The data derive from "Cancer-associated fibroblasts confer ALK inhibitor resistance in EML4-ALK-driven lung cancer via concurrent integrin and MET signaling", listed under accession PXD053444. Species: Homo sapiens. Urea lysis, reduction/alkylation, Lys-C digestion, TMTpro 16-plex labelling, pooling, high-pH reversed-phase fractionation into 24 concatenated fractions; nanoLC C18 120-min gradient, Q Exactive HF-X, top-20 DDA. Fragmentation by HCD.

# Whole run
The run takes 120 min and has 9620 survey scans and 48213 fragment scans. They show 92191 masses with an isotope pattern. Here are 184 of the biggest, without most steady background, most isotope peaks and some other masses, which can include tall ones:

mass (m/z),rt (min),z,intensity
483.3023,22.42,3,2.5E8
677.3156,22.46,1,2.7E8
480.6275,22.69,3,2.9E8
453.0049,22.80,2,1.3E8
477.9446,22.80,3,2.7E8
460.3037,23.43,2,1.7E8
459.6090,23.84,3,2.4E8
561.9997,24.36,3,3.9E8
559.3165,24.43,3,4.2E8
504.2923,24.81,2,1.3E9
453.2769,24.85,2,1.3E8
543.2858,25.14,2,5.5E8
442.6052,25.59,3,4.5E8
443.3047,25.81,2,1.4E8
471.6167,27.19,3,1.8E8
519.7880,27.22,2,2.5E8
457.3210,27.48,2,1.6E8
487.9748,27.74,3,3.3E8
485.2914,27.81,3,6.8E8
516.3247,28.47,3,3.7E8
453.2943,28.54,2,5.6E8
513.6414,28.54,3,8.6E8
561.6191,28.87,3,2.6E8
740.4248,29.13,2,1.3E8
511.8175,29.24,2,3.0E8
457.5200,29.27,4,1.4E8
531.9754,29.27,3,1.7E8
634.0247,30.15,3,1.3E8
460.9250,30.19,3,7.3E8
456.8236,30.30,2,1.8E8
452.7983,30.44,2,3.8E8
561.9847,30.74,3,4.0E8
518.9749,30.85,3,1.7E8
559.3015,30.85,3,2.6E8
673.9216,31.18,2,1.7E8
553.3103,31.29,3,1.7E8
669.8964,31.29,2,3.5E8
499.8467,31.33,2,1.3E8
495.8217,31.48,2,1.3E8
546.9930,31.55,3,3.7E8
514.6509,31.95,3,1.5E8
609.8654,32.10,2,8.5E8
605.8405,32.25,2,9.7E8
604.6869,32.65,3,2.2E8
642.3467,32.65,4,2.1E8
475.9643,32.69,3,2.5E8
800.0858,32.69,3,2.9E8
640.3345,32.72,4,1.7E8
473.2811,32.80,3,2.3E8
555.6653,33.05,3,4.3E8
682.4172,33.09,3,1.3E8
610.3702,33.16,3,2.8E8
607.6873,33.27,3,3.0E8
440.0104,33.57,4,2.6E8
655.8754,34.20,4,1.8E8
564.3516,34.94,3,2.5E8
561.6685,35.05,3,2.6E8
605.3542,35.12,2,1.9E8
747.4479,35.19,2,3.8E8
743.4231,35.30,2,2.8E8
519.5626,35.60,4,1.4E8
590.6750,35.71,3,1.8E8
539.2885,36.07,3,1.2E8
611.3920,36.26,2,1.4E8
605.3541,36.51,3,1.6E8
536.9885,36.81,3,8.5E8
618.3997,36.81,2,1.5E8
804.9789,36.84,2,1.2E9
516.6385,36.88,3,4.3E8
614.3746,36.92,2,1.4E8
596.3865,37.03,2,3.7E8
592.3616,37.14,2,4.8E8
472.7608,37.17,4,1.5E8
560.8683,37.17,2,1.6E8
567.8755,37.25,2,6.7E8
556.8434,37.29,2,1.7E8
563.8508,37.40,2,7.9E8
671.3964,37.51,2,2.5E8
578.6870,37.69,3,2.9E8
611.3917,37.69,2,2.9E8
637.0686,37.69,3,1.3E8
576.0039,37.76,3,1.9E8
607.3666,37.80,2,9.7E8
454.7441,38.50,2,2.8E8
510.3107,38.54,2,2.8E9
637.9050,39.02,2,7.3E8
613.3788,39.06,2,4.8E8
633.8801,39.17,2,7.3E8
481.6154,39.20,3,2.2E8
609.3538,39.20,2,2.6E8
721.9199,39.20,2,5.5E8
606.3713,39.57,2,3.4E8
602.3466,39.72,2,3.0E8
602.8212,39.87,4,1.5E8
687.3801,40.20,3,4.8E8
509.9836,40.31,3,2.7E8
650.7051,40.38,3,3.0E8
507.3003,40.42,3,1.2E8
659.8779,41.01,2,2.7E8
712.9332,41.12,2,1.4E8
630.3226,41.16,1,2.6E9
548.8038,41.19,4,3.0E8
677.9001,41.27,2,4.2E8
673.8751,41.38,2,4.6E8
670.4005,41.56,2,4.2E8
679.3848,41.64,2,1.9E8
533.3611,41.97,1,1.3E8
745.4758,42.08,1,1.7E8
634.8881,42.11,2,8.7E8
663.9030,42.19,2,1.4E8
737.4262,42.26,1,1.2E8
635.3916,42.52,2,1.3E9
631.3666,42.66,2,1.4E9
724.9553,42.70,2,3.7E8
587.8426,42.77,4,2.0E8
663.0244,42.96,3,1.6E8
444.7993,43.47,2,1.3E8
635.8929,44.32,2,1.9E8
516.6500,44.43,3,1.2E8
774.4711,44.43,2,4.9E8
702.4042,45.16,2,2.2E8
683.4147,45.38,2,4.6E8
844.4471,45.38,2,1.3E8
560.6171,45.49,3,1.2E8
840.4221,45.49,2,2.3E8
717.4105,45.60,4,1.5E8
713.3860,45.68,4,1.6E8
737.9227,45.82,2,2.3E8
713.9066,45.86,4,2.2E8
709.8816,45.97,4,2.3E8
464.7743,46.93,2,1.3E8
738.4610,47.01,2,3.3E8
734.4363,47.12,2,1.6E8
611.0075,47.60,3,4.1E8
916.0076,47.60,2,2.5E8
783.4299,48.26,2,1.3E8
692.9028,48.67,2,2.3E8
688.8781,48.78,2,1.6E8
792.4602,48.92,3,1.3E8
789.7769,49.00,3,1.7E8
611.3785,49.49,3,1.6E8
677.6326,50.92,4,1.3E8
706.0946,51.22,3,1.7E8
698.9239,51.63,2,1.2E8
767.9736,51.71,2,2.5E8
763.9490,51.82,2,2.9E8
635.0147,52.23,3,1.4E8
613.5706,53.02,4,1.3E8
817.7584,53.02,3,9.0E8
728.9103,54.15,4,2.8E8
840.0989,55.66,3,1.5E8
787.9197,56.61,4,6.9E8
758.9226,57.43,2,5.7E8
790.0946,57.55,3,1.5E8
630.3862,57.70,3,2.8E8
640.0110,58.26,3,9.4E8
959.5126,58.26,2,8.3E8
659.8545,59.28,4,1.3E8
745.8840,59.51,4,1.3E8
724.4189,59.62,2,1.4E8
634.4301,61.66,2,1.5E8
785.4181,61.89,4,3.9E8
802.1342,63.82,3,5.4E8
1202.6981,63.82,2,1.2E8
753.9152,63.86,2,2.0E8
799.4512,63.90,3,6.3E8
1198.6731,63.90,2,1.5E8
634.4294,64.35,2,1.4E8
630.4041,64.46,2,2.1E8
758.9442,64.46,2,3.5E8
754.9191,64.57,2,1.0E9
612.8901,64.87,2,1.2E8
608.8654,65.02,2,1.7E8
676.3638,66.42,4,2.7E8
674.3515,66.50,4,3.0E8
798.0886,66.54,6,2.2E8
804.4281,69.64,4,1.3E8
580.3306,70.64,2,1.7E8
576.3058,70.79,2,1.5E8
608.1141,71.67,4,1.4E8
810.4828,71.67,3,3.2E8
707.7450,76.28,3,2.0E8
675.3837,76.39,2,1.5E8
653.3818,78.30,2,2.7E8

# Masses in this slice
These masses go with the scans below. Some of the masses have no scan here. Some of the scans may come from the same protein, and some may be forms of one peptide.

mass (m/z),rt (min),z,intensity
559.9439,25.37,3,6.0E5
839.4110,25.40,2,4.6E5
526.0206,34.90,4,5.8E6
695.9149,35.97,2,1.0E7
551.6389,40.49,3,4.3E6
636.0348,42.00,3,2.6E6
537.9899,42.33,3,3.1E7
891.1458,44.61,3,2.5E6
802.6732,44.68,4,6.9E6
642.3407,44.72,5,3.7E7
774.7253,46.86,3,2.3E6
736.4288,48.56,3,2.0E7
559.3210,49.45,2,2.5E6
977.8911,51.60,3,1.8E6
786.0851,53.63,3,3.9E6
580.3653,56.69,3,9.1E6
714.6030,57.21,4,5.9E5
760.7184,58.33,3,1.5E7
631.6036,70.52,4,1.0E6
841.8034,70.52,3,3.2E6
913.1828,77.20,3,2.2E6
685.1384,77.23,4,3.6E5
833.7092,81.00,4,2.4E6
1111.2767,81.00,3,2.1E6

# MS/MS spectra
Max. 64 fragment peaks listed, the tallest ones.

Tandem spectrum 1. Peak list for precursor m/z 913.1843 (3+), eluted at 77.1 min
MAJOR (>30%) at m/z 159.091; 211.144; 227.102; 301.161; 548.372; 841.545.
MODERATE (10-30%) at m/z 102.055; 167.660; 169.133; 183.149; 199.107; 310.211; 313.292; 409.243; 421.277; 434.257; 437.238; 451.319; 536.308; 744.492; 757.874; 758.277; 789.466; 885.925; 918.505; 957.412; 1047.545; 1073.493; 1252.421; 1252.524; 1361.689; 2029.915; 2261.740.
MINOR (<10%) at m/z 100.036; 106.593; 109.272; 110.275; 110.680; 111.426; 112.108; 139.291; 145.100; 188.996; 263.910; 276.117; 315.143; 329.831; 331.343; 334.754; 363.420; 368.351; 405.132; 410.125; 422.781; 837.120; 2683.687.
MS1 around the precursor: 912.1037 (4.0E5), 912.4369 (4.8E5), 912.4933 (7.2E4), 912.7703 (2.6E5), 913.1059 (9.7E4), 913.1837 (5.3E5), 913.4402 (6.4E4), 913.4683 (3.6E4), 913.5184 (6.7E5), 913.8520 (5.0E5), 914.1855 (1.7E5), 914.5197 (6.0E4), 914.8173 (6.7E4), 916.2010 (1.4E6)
Sequence: [TMTpro]-EELIEEWQPEPLVPPVPK[TMTpro] - 99%
From: Serine palmitoyltransferase 1 (SPTLC1, O15269)
Marked peaks:
y5: 841.55
y2: 548.37
Imm-W: 159.09
b8: 1361.69
int. PEPL: 437.24
int. PLV: 310.21
b4: 789.47
b6: 1047.55
y1: 451.32
int. PEPLV: 536.31
b5: 918.51
b1: 434.26
Imm-E: 102.06
y4: 744.49
y5²⁺: 421.28

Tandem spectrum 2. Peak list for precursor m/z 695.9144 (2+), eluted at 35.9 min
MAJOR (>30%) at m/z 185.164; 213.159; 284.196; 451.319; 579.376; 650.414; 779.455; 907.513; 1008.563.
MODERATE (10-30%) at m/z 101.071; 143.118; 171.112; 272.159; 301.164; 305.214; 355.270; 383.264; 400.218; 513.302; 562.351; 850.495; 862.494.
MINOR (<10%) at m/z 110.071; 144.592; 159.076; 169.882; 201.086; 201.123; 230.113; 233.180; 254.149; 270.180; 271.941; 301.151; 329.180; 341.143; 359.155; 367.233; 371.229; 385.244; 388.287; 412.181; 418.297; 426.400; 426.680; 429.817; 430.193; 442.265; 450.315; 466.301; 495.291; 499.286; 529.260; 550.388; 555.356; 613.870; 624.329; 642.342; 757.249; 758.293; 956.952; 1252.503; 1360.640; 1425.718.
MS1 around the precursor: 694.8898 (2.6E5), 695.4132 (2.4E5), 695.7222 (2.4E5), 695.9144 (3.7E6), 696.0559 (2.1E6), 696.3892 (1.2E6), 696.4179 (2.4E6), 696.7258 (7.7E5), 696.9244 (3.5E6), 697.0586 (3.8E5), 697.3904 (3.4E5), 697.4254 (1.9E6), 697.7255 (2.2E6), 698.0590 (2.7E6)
Sequence: IVAVTGAEAQK[TMTpro] - 99%
From: Alanine--tRNA ligase, cytoplasmic (AARS1, P49588)
Marked peaks:
b3: 284.20
b2: 213.16
y1: 451.32
y3: 650.41
a2: 185.16
y7: 1008.56
y2: 579.38
y4: 779.46
y6: 907.51
a4: 355.27
cleaved tag: 305.21
y5: 850.50
y2-NH3: 562.35
int. VA-CO: 143.12
int. VA: 171.11
int. AVT: 272.16
Imm-Q: 101.07
b4: 383.26
int. VT: 201.12
int. AVTG: 329.18
int. VAV: 270.18
b5-H2O: 466.30
int. AVT-H2O: 254.15
int. TGAE: 359.16
int. TGA: 230.11
int. AE: 201.09
int. TG: 159.08
int. VAVT: 371.23

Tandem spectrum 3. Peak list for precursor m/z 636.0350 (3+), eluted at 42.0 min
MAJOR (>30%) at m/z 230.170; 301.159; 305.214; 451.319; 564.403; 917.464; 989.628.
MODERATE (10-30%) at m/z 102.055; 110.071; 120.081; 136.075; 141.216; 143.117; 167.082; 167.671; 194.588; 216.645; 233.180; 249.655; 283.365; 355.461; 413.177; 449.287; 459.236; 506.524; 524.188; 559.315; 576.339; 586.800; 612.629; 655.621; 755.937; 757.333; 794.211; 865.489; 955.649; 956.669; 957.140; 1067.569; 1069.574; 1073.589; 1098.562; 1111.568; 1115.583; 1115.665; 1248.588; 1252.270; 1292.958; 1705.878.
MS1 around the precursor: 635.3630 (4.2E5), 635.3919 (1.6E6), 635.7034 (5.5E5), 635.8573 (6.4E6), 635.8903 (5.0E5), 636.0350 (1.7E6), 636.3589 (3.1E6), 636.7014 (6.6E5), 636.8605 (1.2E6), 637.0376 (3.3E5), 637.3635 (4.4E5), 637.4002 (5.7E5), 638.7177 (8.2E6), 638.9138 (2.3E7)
Sequence: [TMTpro]-RDPEDPSAVALK[TMTpro] - 90%
From: Phosphatidylinositol 4-kinase beta (PI4KB, Q9UBF8)
Marked peaks:
y1: 451.32
y7: 989.63
y2: 564.40
cleaved tag: 305.21
b5: 917.46
b5²⁺: 459.24
b2: 576.34
Imm-E: 102.06
b8²⁺: 586.80
b2-NH3: 559.32

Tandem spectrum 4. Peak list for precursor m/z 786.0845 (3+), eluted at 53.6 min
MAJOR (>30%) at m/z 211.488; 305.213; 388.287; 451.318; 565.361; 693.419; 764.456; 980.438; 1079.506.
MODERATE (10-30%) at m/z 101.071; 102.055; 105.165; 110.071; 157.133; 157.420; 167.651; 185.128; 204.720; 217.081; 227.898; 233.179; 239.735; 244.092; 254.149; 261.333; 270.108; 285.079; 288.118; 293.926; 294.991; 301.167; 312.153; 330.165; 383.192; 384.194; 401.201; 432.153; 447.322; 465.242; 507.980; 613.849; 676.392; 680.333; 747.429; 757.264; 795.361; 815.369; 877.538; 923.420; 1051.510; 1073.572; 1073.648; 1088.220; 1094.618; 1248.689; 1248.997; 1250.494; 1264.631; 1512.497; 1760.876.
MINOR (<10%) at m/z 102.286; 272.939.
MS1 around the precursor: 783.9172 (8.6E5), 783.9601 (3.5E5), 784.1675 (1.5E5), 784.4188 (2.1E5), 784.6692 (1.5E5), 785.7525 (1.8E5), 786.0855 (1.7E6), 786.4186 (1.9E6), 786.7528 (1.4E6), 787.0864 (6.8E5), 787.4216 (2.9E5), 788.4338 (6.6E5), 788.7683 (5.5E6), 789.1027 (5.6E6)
Sequence: [TMTpro]-C[Carbamidomethyl]SQDQGVLASELAQNK[TMTpro] - 99%
From: Coiled-coil domain-containing protein 86 (CCDC86, Q9H6F5)
Marked peaks:
y1: 451.32
y4: 764.46
y2: 565.36
y3: 693.42
b7: 1079.51
b6: 980.44
cleaved tag: 305.21
y3-NH3: 676.39
b3: 680.33
int. LA: 185.13
int. LA-CO: 157.13
int. ASE: 288.12
int. LASE: 401.20
y5: 877.54
b5: 923.42
int. SE: 217.08
int. SEL: 330.17
b4: 795.36
Imm-E: 102.06
y4-NH3: 747.43
int. ASE-H2O: 270.11
int. SEL-H2O: 312.15
b1: 465.24
int. QD: 244.09
a7: 1051.51
Imm-Q: 101.07

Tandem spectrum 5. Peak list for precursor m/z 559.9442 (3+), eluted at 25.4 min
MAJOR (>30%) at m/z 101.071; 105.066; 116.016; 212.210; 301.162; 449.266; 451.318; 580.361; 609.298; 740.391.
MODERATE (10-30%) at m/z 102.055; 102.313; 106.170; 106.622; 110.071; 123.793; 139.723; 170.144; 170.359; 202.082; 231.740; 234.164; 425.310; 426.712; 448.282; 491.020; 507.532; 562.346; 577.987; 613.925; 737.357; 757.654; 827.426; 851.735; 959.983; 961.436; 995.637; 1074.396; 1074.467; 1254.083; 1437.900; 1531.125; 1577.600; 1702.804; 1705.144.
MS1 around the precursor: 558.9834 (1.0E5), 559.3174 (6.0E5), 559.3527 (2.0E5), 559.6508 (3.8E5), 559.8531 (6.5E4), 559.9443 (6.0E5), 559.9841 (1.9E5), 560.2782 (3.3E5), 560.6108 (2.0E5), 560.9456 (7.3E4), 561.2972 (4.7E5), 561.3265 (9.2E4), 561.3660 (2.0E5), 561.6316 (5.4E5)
Sequence: [TMTpro]-GSC[Carbamidomethyl]QNSC[Carbamidomethyl]EK[TMTpro] - 99%
From: Latent-transforming growth factor beta-binding protein 1 (LTBP1, Q14766)
Marked peaks:
y1: 451.32
y2: 580.36
y3: 740.39
Imm-Q: 101.07
b3: 609.30
b2: 449.27
b4: 737.36
y2-H2O: 562.35
Imm-E: 102.06
y4: 827.43

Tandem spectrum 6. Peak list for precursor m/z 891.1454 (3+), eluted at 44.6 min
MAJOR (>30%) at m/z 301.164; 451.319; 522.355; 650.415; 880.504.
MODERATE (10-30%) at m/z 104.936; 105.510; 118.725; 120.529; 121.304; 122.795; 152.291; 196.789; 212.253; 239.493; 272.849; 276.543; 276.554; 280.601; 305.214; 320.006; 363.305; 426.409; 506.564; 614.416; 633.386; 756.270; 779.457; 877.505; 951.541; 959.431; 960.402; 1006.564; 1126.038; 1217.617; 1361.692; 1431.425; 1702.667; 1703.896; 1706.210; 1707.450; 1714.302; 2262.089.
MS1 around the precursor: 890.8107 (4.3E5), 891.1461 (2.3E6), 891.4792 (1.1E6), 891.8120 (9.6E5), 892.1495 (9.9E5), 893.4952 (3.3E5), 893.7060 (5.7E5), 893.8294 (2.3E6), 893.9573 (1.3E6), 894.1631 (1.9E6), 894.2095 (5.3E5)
Sequence: [TMTpro]-RSLSEQPVMDTATATEQAK[TMTpro] - 90%
From: Negative elongation factor E (NELFE, P18615)
Marked peaks:
y2: 522.36
y1: 451.32
y3: 650.42
y5: 880.50
y6: 951.54
b5: 877.51
y4: 779.46
y3-NH3: 633.39
cleaved tag: 305.21

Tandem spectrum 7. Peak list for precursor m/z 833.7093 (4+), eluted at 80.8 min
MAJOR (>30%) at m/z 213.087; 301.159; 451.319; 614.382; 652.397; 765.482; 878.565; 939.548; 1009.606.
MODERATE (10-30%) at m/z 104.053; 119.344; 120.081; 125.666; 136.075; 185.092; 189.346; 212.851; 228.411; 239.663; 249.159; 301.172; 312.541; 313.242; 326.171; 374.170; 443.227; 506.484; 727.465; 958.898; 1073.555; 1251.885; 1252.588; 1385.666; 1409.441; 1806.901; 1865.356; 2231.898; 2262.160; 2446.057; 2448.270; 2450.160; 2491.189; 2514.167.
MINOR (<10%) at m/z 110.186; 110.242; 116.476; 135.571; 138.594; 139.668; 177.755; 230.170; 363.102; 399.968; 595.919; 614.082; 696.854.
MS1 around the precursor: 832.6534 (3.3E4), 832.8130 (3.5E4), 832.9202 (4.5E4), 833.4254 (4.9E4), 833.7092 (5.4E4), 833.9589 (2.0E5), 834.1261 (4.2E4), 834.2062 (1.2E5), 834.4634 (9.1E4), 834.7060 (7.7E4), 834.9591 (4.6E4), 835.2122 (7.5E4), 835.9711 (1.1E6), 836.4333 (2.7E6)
Sequence: [TMTpro]-FTVLLMPNGPMRITSGPFEPDLYK[TMTpro] - 90%
From: Proliferation-associated protein 2G4 (PA2G4, Q9UQ80)
Marked peaks:
y1: 451.32
y2: 614.38
int. PD: 213.09
b4: 765.48
y5: 939.55
b5: 878.57
b3: 652.40
b6: 1009.61
Imm-Y: 136.08
int. PDL: 326.17
Imm-M: 104.05
y3: 727.47
int. PD-CO: 185.09
int. PFE: 374.17
Imm-F: 120.08

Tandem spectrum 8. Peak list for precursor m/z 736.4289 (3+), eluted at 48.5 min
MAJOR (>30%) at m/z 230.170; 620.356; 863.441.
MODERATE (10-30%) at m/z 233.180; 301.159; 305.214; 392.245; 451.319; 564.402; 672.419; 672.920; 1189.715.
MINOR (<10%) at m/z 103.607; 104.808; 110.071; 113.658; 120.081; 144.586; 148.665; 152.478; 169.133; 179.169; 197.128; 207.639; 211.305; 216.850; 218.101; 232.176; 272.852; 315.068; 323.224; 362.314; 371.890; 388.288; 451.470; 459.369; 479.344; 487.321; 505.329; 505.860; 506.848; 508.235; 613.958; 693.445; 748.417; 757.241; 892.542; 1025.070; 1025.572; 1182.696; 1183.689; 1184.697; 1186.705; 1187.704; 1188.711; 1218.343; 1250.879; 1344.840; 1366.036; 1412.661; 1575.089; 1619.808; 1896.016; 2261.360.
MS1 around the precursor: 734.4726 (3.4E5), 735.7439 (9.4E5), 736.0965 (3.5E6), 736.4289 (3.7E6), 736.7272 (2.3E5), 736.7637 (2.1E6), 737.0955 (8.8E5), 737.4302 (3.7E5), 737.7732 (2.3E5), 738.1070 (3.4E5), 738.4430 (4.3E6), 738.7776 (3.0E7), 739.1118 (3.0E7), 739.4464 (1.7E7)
Sequence: [TMTpro]-SLDQDPVVRAQEIK[TMTpro] via the M+1 peak - 99%
From: Heat shock protein 105 kDa (HSPH1, Q92598)
Marked peaks:
b5: 863.44
b3: 620.36
y1: 451.32
y9²⁺ 13C: 672.92
b1: 392.25
cleaved tag: 305.21
y9²⁺: 672.42
y2: 564.40
b2: 505.33
int. PV-CO: 169.13
y3: 693.45
b4: 748.42
int. PV: 197.13
y5: 892.54
b2-H2O: 487.32

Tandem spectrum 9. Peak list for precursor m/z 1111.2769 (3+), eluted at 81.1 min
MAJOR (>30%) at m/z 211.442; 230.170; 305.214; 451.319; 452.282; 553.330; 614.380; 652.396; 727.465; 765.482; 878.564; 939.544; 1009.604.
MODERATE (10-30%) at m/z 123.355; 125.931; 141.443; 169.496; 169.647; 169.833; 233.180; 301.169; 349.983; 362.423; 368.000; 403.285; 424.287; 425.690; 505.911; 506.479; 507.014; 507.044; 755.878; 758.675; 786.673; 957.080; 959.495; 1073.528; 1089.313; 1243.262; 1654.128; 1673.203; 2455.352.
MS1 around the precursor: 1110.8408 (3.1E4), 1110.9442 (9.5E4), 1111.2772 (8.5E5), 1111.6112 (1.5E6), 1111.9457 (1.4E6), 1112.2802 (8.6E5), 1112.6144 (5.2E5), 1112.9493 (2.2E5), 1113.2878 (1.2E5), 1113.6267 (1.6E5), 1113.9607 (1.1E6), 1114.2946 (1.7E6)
The same neutral mass as scan 7, in a different charge state and at about the same time. Shared peaks include scan 7's b3, b4, b5, b6, y1, y2, y3 and y5.
Sequence: [TMTpro]-FTVLLMPNGPMRITSGPFEPDLYK[TMTpro] - 90%
From: Proliferation-associated protein 2G4 (PA2G4, Q9UQ80)
Marked peaks:
y1: 451.32
y5: 939.54
b5: 878.56
b1: 452.28
y3: 727.47
b4: 765.48
b3: 652.40
b2: 553.33
b6: 1009.60
y2: 614.38
cleaved tag: 305.21
a1: 424.29

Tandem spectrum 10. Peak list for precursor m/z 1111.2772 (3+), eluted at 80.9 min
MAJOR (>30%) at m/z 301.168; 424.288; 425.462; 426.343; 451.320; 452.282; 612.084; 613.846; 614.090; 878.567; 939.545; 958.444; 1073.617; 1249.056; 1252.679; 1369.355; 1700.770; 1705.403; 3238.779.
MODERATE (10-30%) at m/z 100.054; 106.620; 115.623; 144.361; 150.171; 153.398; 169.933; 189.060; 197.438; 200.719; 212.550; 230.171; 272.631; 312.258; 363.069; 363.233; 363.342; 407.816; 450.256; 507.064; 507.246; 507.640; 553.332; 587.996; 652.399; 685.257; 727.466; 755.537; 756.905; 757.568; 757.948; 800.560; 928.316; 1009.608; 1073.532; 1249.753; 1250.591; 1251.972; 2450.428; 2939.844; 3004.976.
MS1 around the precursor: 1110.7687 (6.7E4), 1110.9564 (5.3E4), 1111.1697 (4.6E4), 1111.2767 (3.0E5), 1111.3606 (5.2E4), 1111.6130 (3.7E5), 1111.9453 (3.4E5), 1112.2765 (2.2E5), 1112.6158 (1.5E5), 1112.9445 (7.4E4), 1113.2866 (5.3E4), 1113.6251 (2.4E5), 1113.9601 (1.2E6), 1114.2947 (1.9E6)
The same precursor as scan 9 and at about the same time. Shared peaks include that scan's b1, b2, b3, b5, b6, y1, y3 and y5.
Sequence: [TMTpro]-FTVLLMPNGPMRITSGPFEPDLYK[TMTpro] - 90%
From: Proliferation-associated protein 2G4 (PA2G4, Q9UQ80)
Marked peaks:
y5: 939.55
b1: 452.28
b5: 878.57
a1: 424.29
y1: 451.32
b3: 652.40
b6: 1009.61
b2: 553.33
y3: 727.47

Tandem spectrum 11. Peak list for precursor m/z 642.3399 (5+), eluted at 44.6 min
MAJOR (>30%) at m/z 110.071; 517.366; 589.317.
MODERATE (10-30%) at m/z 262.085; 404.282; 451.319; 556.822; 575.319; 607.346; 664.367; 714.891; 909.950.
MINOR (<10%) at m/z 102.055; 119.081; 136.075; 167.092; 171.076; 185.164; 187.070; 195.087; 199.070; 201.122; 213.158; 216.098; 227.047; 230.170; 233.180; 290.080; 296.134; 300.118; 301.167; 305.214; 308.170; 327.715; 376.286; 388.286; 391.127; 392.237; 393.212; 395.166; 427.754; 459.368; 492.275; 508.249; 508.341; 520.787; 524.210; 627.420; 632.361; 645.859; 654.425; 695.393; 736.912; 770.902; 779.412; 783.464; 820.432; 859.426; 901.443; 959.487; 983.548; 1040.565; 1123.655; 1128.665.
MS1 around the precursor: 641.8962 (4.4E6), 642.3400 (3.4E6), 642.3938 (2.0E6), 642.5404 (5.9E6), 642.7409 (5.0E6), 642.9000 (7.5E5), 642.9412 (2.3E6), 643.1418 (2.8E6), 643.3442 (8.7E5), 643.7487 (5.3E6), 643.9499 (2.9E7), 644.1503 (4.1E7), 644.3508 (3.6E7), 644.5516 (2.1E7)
Sequence: [TMTpro]-VLHEAEGHIVTC[Carbamidomethyl]ETNTGEVYRGK[TMTpro] - 99%
From: Small nuclear ribonucleoprotein Sm D3 (SNRPD3, P62318)
Marked peaks:
Imm-H: 110.07
b2: 517.37
b8²⁺: 589.32
b1: 404.28
y13²⁺: 909.95
int. TC[Carbamidomethyl]: 262.09
y9²⁺: 664.37
y7²⁺: 556.82
y10²⁺: 714.89
y1: 451.32
y8²⁺: 607.35
b9²⁺: 645.86
b10²⁺: 695.39
y11²⁺: 779.41
Imm-E: 102.06
b4²⁺: 392.24
b3²⁺: 327.72
cleaved tag: 305.21
int. TC[Carbamidomethyl]E: 391.13
int. GH-CO: 167.09
int. TN: 216.10
b7: 1040.57
y2: 508.34
b7²⁺: 520.79
y12²⁺: 859.43
int. C[Carbamidomethyl]E: 290.08
b3: 654.43
y14²⁺: 959.49
int. GH: 195.09
int. IV-CO: 185.16
y13-NH3²⁺: 901.44
b6: 983.55
int. AEGH: 395.17
b11-H2O²⁺: 736.91
b8³⁺: 393.21
b4: 783.46
b6²⁺: 492.28
int. GHI: 308.17
int. IV: 213.16
int. VT: 201.12
Imm-Y: 136.08
b5²⁺: 427.75
int. EG: 187.07
y11-NH3²⁺: 770.90
a1: 376.29

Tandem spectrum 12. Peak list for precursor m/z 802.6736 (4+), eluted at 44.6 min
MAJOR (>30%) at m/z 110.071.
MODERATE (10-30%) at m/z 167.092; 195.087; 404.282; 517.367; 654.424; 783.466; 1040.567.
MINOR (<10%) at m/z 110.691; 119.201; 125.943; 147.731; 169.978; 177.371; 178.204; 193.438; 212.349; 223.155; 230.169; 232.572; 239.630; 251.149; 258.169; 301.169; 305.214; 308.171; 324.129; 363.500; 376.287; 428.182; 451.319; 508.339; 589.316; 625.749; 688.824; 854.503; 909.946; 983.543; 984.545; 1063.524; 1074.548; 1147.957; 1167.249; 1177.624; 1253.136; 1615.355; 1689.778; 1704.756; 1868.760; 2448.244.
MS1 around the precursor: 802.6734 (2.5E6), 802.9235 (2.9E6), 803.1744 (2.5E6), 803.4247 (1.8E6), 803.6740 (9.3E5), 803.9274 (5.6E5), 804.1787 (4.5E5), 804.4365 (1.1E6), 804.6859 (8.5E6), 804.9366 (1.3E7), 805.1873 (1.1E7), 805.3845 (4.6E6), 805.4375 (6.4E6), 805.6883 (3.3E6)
Same neutral mass as scan 11, in a different charge state and at about the same time. Shared peaks include that scan's b3, b4, b6, b7, b8²⁺, y1, y2 and y13²⁺.
Sequence: [TMTpro]-VLHEAEGHIVTC[Carbamidomethyl]ETNTGEVYRGK[TMTpro] - 99%
From: Small nuclear ribonucleoprotein Sm D3 (SNRPD3, P62318)
Marked peaks:
Imm-H: 110.07
b7: 1040.57
b1: 404.28
b3: 654.42
b2: 517.37
int. GH-CO: 167.09
b4: 783.47
int. GH: 195.09
int. EGH: 324.13
y2: 508.34
int. LH-CO: 223.16
b5: 854.50
int. LH: 251.15
b6 13C: 984.55
b6: 983.54
int. GHI: 308.17
b8²⁺: 589.32
cleaved tag: 305.21
y13²⁺: 909.95
y1: 451.32
a1: 376.29
b8: 1177.62

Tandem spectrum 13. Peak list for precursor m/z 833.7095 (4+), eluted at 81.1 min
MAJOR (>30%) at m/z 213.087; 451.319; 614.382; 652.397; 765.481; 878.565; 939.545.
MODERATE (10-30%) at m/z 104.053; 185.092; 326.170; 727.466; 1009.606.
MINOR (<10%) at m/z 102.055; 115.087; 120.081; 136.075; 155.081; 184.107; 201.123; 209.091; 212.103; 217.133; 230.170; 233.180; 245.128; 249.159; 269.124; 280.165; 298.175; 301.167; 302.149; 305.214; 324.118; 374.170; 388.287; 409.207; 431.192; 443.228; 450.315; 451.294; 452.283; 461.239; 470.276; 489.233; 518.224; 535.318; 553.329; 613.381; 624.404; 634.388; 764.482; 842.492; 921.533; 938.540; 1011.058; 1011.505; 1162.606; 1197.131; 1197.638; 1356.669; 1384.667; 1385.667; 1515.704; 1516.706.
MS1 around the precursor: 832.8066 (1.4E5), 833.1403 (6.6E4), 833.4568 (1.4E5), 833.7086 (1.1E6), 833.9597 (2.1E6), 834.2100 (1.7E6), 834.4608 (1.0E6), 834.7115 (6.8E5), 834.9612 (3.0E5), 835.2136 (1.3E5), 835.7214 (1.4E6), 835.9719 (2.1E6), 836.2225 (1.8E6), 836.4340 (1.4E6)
Same neutral mass as scan 9, in a different charge state and at about the same time. Shared peaks include scan 9's b3, b4, b5, b6, y1, y2, y3 and y5.
Sequence: [TMTpro]-FTVLLMPNGPMRITSGPFEPDLYK[TMTpro] - 99%
From: Proliferation-associated protein 2G4 (PA2G4, Q9UQ80)
Marked peaks:
y1: 451.32
y2: 614.38
int. PD: 213.09
b4: 765.48
y5: 939.55
b5: 878.57
b3: 652.40
int. PDL: 326.17
Imm-M: 104.05
y3: 727.47
b6: 1009.61
int. PD-CO: 185.09
y4: 842.49
Imm-Y: 136.08
b2: 553.33
b1: 452.28
int. PN: 212.10
y7-H2O: 1197.64
int. PFE: 374.17
int. PNG: 269.12
int. PF-CO: 217.13
cleaved tag: 305.21
int. PF: 245.13
int. GPFE: 431.19
int. PDLY: 489.23
y5²⁺: 470.28
int. TV: 201.12
int. GP: 155.08
Imm-F: 120.08
b3-H2O: 634.39
Imm-E: 102.06
a3: 624.40
y5-H2O: 921.53
b2-H2O: 535.32
int. GPF: 302.15
b19²⁺: 1197.13
int. PN-CO: 184.11

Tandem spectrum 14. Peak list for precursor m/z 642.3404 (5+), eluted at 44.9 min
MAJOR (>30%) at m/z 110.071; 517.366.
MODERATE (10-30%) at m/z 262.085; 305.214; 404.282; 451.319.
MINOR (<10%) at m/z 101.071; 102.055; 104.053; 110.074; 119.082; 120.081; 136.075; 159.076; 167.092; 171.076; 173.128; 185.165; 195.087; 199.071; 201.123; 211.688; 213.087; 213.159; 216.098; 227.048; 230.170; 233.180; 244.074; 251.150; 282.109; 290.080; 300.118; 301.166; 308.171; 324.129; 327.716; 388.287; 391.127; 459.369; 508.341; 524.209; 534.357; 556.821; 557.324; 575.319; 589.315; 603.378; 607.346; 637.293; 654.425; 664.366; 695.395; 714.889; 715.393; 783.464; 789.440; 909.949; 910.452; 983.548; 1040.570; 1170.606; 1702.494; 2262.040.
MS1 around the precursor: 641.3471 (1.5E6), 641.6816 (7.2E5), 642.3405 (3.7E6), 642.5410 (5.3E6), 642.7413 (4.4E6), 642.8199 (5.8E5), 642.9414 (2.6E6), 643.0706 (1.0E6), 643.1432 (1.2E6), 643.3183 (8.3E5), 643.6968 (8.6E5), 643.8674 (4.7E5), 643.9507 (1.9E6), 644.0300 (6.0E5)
Same neutral mass as scan 12, in a different charge state and at about the same time. The peaks in common include that scan's b3, b4, b6, b7, b8²⁺, y1, y2 and y13²⁺.
Sequence: [TMTpro]-VLHEAEGHIVTC[Carbamidomethyl]ETNTGEVYRGK[TMTpro] - 99%
From: Small nuclear ribonucleoprotein Sm D3 (SNRPD3, P62318)
Marked peaks:
Imm-H: 110.07
b2: 517.37
int. TC[Carbamidomethyl]: 262.09
b1: 404.28
cleaved tag: 305.21
y1: 451.32
Imm-E: 102.06
int. TN: 216.10
b8²⁺: 589.32
int. GH-CO: 167.09
int. TC[Carbamidomethyl]E: 391.13
int. C[Carbamidomethyl]E: 290.08
y2: 508.34
int. VT: 201.12
b7: 1040.57
b3²⁺: 327.72
y8²⁺: 607.35
y9²⁺: 664.37
y13²⁺ 13C: 910.45
b10²⁺: 695.40
int. IV-CO: 185.17
Imm-Y: 136.08
int. LH: 251.15
b3: 654.43
y10²⁺ 13C: 715.39
y10²⁺: 714.89
int. GHI: 308.17
y13²⁺: 909.95
int. GH: 195.09
b6: 983.55
int. VT-CO: 173.13
int. EGH: 324.13
int. TG: 159.08
b4: 783.46
int. IV: 213.16
y7²⁺: 556.82
int. TC[Carbamidomethyl]-H2O: 244.07

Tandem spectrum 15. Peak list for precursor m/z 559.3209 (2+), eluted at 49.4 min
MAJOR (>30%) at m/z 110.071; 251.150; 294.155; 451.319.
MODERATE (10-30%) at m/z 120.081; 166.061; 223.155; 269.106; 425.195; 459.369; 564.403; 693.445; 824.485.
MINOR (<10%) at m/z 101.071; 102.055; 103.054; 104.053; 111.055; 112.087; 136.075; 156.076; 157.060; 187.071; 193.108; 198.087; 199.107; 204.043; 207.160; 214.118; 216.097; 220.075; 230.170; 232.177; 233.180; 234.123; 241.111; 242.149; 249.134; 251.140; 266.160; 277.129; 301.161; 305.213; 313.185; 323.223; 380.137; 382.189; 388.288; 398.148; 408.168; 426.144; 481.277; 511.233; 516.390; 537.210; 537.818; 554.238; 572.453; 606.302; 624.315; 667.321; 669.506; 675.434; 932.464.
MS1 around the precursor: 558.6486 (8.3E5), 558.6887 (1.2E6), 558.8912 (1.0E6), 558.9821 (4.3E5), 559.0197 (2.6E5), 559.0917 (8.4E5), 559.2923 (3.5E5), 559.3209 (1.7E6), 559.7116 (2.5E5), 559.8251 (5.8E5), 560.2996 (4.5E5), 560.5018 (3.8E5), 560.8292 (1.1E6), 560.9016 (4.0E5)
Sequence: VGHMELK[TMTpro] - 98%
From: Dedicator of cytokinesis protein 5 (DOCK5, Q9H7D0)
Marked peaks:
Imm-H: 110.07
b3: 294.16
y1: 451.32
y4: 824.49
y2: 564.40
y3: 693.45
int. HM: 269.11
b4: 425.20
Imm-E: 102.06
b5: 554.24
int. HMEL: 511.23
cleaved tag: 305.21
a3: 266.16
y3-H2O: 675.43
int. HM-CO: 241.11
int. HME-H2O: 380.14
y5²⁺: 481.28
int. HME: 398.15
b6: 667.32
Imm-M: 104.05

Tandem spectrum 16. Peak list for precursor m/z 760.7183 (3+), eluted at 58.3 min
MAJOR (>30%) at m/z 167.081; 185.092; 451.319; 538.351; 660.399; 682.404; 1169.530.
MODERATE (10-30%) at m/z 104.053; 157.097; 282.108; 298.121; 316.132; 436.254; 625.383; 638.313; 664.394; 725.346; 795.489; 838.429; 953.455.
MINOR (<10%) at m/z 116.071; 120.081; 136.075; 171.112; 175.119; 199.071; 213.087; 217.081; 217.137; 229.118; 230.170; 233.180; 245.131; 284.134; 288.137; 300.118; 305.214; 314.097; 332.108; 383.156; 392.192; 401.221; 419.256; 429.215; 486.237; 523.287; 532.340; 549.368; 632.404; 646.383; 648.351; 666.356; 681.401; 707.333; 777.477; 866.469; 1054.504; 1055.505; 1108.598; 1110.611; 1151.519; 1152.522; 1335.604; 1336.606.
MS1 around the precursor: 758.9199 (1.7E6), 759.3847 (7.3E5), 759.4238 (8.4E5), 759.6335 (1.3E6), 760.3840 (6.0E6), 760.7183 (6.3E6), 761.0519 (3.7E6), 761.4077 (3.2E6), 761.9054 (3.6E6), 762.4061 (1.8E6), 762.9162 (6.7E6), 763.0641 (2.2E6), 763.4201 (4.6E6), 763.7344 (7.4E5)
Sequence: [TMTpro]-MSDSLDTDPSMLGSSK[TMTpro] via the M+1 peak - 99%
From: Ras-related protein Rab-3B (RAB3B, P20337)
Marked peaks:
y4: 682.40
y1: 451.32
int. PS-H2O: 167.08
b8: 1169.53
y2: 538.35
int. PS: 185.09
y3: 625.38
Imm-M: 104.05
y5: 795.49
int. PSM-H2O: 298.12
int. PS-CO: 157.10
int. PSM: 316.13
b5: 838.43
b4: 725.35
b3: 638.31
int. DPS-H2O: 282.11
b6: 953.46
y4-H2O: 664.39
b1: 436.25
int. DTD-H2O: 314.10
cleaved tag: 305.21
int. DT: 217.08
int. DTD: 332.11
int. DT-H2O: 199.07
int. ML-CO: 217.14
b7 13C: 1055.51
b7: 1054.50
int. DPS: 300.12
int. LD: 229.12
b4-H2O: 707.33
int. PSML: 429.22
y5-H2O: 777.48
b10-H2O 13C: 1336.61
b8-H2O 13C: 1152.52
y8: 1110.61
int. ML: 245.13
b10-H2O: 1335.60
b2: 523.29
int. PSMLG: 486.24
int. DP: 213.09
int. LG: 171.11
b8-H2O: 1151.52

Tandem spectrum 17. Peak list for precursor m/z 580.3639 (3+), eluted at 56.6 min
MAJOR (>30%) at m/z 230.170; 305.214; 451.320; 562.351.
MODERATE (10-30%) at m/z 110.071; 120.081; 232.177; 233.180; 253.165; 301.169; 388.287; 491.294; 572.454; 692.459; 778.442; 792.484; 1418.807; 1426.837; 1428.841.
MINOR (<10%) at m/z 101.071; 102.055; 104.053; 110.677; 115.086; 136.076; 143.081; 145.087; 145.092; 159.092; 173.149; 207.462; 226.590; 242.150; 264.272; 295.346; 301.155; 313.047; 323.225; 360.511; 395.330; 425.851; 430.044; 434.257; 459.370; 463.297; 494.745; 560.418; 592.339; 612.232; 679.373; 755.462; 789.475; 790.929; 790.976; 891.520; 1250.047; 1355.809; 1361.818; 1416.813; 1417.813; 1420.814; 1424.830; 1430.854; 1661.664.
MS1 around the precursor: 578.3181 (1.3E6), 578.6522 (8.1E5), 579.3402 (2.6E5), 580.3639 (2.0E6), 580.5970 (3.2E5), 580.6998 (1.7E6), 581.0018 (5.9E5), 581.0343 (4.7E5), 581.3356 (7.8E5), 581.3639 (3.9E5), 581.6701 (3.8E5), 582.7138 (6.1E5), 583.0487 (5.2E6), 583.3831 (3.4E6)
Sequence: [TMTpro]-WTSVIRLQK[TMTpro] - 99%
From: Platelet-activating factor acetylhydrolase IB subunit beta (PAFAH1B1, P43034)
Marked peaks:
y2-NH3: 562.35
y1: 451.32
cleaved tag: 305.21
y3: 692.46
b4: 778.44
b1: 491.29
b5: 891.52
b3: 679.37
Imm-W: 159.09
a1: 463.30
Imm-Q: 101.07
b2: 592.34

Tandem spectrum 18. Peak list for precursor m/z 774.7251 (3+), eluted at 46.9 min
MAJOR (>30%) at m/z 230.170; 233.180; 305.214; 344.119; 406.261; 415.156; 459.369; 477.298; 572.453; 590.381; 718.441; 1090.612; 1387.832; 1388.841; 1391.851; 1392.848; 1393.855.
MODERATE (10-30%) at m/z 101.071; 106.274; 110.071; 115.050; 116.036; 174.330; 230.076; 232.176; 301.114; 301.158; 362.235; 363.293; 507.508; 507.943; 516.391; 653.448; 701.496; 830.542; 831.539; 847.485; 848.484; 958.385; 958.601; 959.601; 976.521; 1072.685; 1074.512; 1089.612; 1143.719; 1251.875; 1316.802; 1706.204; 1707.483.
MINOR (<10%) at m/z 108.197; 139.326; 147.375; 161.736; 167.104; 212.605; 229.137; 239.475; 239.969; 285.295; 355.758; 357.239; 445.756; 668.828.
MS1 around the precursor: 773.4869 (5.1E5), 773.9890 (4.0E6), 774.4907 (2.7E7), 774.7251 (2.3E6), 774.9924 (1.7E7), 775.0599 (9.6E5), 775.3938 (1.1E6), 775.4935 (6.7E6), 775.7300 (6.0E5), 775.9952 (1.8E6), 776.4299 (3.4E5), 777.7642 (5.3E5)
Sequence: unknown

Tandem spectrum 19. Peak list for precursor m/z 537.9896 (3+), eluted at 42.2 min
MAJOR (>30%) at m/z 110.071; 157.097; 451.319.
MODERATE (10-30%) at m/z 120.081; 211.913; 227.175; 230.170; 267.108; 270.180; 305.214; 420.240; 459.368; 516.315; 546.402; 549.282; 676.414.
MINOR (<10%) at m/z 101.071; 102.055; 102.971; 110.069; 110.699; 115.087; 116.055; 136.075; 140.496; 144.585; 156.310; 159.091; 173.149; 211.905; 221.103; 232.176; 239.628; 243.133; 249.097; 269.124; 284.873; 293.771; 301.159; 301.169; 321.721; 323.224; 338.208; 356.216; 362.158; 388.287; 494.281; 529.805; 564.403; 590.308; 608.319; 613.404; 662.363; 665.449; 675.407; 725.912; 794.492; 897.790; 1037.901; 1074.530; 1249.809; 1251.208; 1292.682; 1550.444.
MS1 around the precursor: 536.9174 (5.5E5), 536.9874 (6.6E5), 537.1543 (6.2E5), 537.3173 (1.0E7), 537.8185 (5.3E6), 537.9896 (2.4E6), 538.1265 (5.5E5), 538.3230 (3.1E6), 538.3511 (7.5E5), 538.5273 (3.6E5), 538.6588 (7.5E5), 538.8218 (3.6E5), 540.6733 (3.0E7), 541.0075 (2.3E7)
Sequence: [TMTpro]-DELRETLK[TMTpro] - 99%
From: Alanine--tRNA ligase, cytoplasmic (AARS1, P49588)
Marked peaks:
y1: 451.32
b2: 549.28
b1: 420.24
cleaved tag: 305.21
Imm-E: 102.06
y2: 564.40
y4: 794.49
b3: 662.36
y3: 665.45

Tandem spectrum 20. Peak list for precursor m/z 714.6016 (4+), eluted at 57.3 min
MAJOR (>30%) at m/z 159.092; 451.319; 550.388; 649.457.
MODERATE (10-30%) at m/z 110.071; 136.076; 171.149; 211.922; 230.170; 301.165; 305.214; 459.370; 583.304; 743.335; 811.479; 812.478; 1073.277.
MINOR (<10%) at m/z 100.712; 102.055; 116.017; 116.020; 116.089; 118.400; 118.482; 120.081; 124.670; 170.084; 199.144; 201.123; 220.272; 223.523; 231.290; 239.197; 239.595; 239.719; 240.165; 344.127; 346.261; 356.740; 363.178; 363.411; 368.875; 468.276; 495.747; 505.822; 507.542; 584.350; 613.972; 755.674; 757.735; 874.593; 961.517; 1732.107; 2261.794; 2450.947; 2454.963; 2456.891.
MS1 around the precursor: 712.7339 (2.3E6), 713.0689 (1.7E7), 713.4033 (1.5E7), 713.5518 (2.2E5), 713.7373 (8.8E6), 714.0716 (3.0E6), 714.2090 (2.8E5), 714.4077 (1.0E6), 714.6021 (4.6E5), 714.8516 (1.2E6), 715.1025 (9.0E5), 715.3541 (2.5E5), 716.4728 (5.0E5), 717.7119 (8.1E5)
Sequence: [TMTpro]-YDC[Carbamidomethyl]PMDSSSSRDTDWVVVK[TMTpro] - 90%
From: Phosphatidylinositol 4-kinase type 2-alpha (PI4K2A, Q9BTU6)
Marked peaks:
y1: 451.32
y2: 550.39
Imm-W: 159.09
y3: 649.46
int. VV-CO: 171.15
Imm-Y: 136.08
b3: 743.34
b2: 583.30
cleaved tag: 305.21
int. VV: 199.14
int. PMD: 344.13
b1: 468.28

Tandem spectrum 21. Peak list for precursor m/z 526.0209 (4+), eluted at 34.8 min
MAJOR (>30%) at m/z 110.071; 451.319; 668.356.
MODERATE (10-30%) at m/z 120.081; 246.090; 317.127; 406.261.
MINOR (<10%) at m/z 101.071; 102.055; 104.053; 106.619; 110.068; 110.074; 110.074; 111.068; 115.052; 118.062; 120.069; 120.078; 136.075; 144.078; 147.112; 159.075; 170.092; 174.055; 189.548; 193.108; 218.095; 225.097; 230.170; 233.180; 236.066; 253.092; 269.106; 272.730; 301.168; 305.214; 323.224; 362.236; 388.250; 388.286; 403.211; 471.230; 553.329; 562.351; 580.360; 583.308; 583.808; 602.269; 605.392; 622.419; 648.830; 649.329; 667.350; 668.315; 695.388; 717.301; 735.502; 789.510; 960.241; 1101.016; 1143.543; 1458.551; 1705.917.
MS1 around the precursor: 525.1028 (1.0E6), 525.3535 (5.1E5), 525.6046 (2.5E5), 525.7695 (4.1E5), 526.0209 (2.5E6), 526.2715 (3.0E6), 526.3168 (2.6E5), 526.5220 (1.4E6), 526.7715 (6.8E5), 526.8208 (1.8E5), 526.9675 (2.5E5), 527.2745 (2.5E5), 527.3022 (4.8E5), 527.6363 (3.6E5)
Sequence: [TMTpro]-TFDHMARQDDEK[TMTpro] - 99%
From: NudC domain-containing protein 3 (NUDCD3, Q8IVD9)
Marked peaks:
Imm-H: 110.07
y1: 451.32
b3: 668.36
Imm-F: 120.08
b1: 406.26
cleaved tag: 305.21
y2: 580.36
Imm-E: 102.06
b2: 553.33
Imm-M: 104.05
y3: 695.39
y2-H2O: 562.35
int. HM: 269.11
y8²⁺: 648.83
y7²⁺ 13C: 583.81
int. ARQD: 471.23
Imm-Q: 101.07
y7²⁺: 583.31
b4²⁺: 403.21
int. DH: 253.09
int. DH-CO: 225.10

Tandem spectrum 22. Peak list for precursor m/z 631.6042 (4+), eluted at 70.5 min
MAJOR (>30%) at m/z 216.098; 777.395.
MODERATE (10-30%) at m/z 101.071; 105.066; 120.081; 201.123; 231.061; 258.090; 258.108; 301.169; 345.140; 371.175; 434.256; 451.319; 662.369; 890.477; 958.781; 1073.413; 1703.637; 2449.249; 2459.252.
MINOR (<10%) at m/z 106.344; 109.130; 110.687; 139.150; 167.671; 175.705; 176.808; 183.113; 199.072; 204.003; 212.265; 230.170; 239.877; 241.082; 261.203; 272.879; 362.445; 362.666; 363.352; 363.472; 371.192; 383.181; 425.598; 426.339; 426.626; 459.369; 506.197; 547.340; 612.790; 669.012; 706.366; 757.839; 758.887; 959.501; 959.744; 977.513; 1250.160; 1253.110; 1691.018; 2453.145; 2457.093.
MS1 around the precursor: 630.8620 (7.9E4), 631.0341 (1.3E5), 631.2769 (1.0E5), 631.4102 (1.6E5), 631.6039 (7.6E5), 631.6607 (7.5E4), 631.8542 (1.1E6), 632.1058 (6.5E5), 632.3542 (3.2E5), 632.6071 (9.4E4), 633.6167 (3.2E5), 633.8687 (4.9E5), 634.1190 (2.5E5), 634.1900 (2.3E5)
Sequence: [TMTpro]-ELDDISQEIAQLQREK[TMTpro] - 90%
From: Epidermal growth factor receptor substrate 15-like 1 (EPS15L1, Q9UBC2)
Marked peaks:
b4: 777.40
Imm-Q: 101.07
b5: 890.48
int. SQE: 345.14
b3: 662.37
y1: 451.32
b1: 434.26
b6-H2O: 959.50
b2: 547.34
b6: 977.51
int. QEI: 371.19

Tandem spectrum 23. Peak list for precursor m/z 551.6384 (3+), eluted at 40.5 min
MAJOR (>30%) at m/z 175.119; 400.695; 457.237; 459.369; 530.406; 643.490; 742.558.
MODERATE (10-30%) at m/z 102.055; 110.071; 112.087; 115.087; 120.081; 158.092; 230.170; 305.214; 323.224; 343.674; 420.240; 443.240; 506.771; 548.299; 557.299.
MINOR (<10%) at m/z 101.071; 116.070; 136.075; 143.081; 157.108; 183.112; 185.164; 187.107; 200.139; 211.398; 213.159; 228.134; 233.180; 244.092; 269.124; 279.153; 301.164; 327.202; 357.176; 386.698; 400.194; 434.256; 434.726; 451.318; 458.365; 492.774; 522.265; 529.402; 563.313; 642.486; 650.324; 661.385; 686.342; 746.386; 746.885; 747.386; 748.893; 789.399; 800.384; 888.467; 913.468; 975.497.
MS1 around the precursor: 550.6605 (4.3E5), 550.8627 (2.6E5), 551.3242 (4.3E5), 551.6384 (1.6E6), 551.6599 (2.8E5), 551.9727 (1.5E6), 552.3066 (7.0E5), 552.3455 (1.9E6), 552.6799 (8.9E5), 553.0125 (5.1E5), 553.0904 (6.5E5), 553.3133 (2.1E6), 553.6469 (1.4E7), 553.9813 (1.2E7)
Sequence: [TMTpro]-ENISVRQAFER - 99%
From: Ras-related protein Rab-3B (RAB3B, P20337)
Marked peaks:
y1: 175.12
b2: 548.30
Imm-E: 102.06
Imm-R-NH3: 112.09
y1-NH3: 158.09
cleaved tag: 305.21
Imm-F: 120.08
b1: 434.26
y8-NH3: 975.50
y6-NH3: 789.40
y5: 650.32
b3: 661.39
y4: 522.27
y1-H2O: 157.11
y7-NH3: 888.47
Imm-Q: 101.07

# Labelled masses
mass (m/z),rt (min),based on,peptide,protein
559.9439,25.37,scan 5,[TMTpro]-GSC[Carbamidomethyl]QNSC[Carbamidomethyl]EK[TMTpro],LTBP1
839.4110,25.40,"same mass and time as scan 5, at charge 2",[TMTpro]-GSC[Carbamidomethyl]QNSC[Carbamidomethyl]EK[TMTpro],LTBP1
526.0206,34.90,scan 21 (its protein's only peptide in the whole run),[TMTpro]-TFDHMARQDDEK[TMTpro],NUDCD3 (rests on one peptide)
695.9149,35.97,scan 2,IVAVTGAEAQK[TMTpro],AARS1
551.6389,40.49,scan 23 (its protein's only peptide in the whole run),[TMTpro]-ENISVRQAFER,RAB3B (rests on one peptide)
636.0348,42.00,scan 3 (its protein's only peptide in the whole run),[TMTpro]-RDPEDPSAVALK[TMTpro],PI4KB (rests on one peptide)
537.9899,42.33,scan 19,[TMTpro]-DELRETLK[TMTpro],AARS1
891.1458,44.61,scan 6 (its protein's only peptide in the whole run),[TMTpro]-RSLSEQPVMDTATATEQAK[TMTpro],NELFE (rests on one peptide)
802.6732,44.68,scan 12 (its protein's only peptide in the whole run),[TMTpro]-VLHEAEGHIVTC[Carbamidomethyl]ETNTGEVYRGK[TMTpro],SNRPD3 (rests on one peptide)
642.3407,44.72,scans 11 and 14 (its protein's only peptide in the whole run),[TMTpro]-VLHEAEGHIVTC[Carbamidomethyl]ETNTGEVYRGK[TMTpro],SNRPD3 (rests on one peptide)
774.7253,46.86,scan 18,not assigned,-
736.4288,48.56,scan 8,[TMTpro]-SLDQDPVVRAQEIK[TMTpro] via the M+1 peak,HSPH1
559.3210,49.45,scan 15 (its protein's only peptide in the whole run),VGHMELK[TMTpro],DOCK5 (rests on one peptide)
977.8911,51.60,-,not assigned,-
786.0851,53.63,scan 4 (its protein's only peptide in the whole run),[TMTpro]-C[Carbamidomethyl]SQDQGVLASELAQNK[TMTpro],CCDC86 (rests on one peptide)
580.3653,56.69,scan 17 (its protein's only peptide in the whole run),[TMTpro]-WTSVIRLQK[TMTpro],PAFAH1B1 (rests on one peptide)
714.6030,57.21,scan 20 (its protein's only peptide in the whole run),[TMTpro]-YDC[Carbamidomethyl]PMDSSSSRDTDWVVVK[TMTpro],PI4K2A (rests on one peptide)
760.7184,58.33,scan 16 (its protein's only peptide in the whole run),[TMTpro]-MSDSLDTDPSMLGSSK[TMTpro] via the M+1 peak,RAB3B (rests on one peptide)
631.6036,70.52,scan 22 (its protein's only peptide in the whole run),[TMTpro]-ELDDISQEIAQLQREK[TMTpro],EPS15L1 (rests on one peptide)
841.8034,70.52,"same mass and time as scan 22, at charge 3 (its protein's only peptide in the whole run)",[TMTpro]-ELDDISQEIAQLQREK[TMTpro],EPS15L1 (rests on one peptide)
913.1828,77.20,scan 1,[TMTpro]-EELIEEWQPEPLVPPVPK[TMTpro],SPTLC1
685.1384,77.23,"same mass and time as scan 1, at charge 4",[TMTpro]-EELIEEWQPEPLVPPVPK[TMTpro],SPTLC1
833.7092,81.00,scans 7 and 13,[TMTpro]-FTVLLMPNGPMRITSGPFEPDLYK[TMTpro],PA2G4
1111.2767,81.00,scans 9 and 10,[TMTpro]-FTVLLMPNGPMRITSGPFEPDLYK[TMTpro],PA2G4

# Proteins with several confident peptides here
- Scans 2 and 19: 2 peptides of Alanine--tRNA ligase, cytoplasmic (AARS1, P49588). These scans cover residues 752-762 and 813-820 of its 968 residues.
- Scans 16 and 23: 2 peptides of Ras-related protein Rab-3B (RAB3B, P20337). These scans cover residues 168-178 and 187-202 of its 219 residues.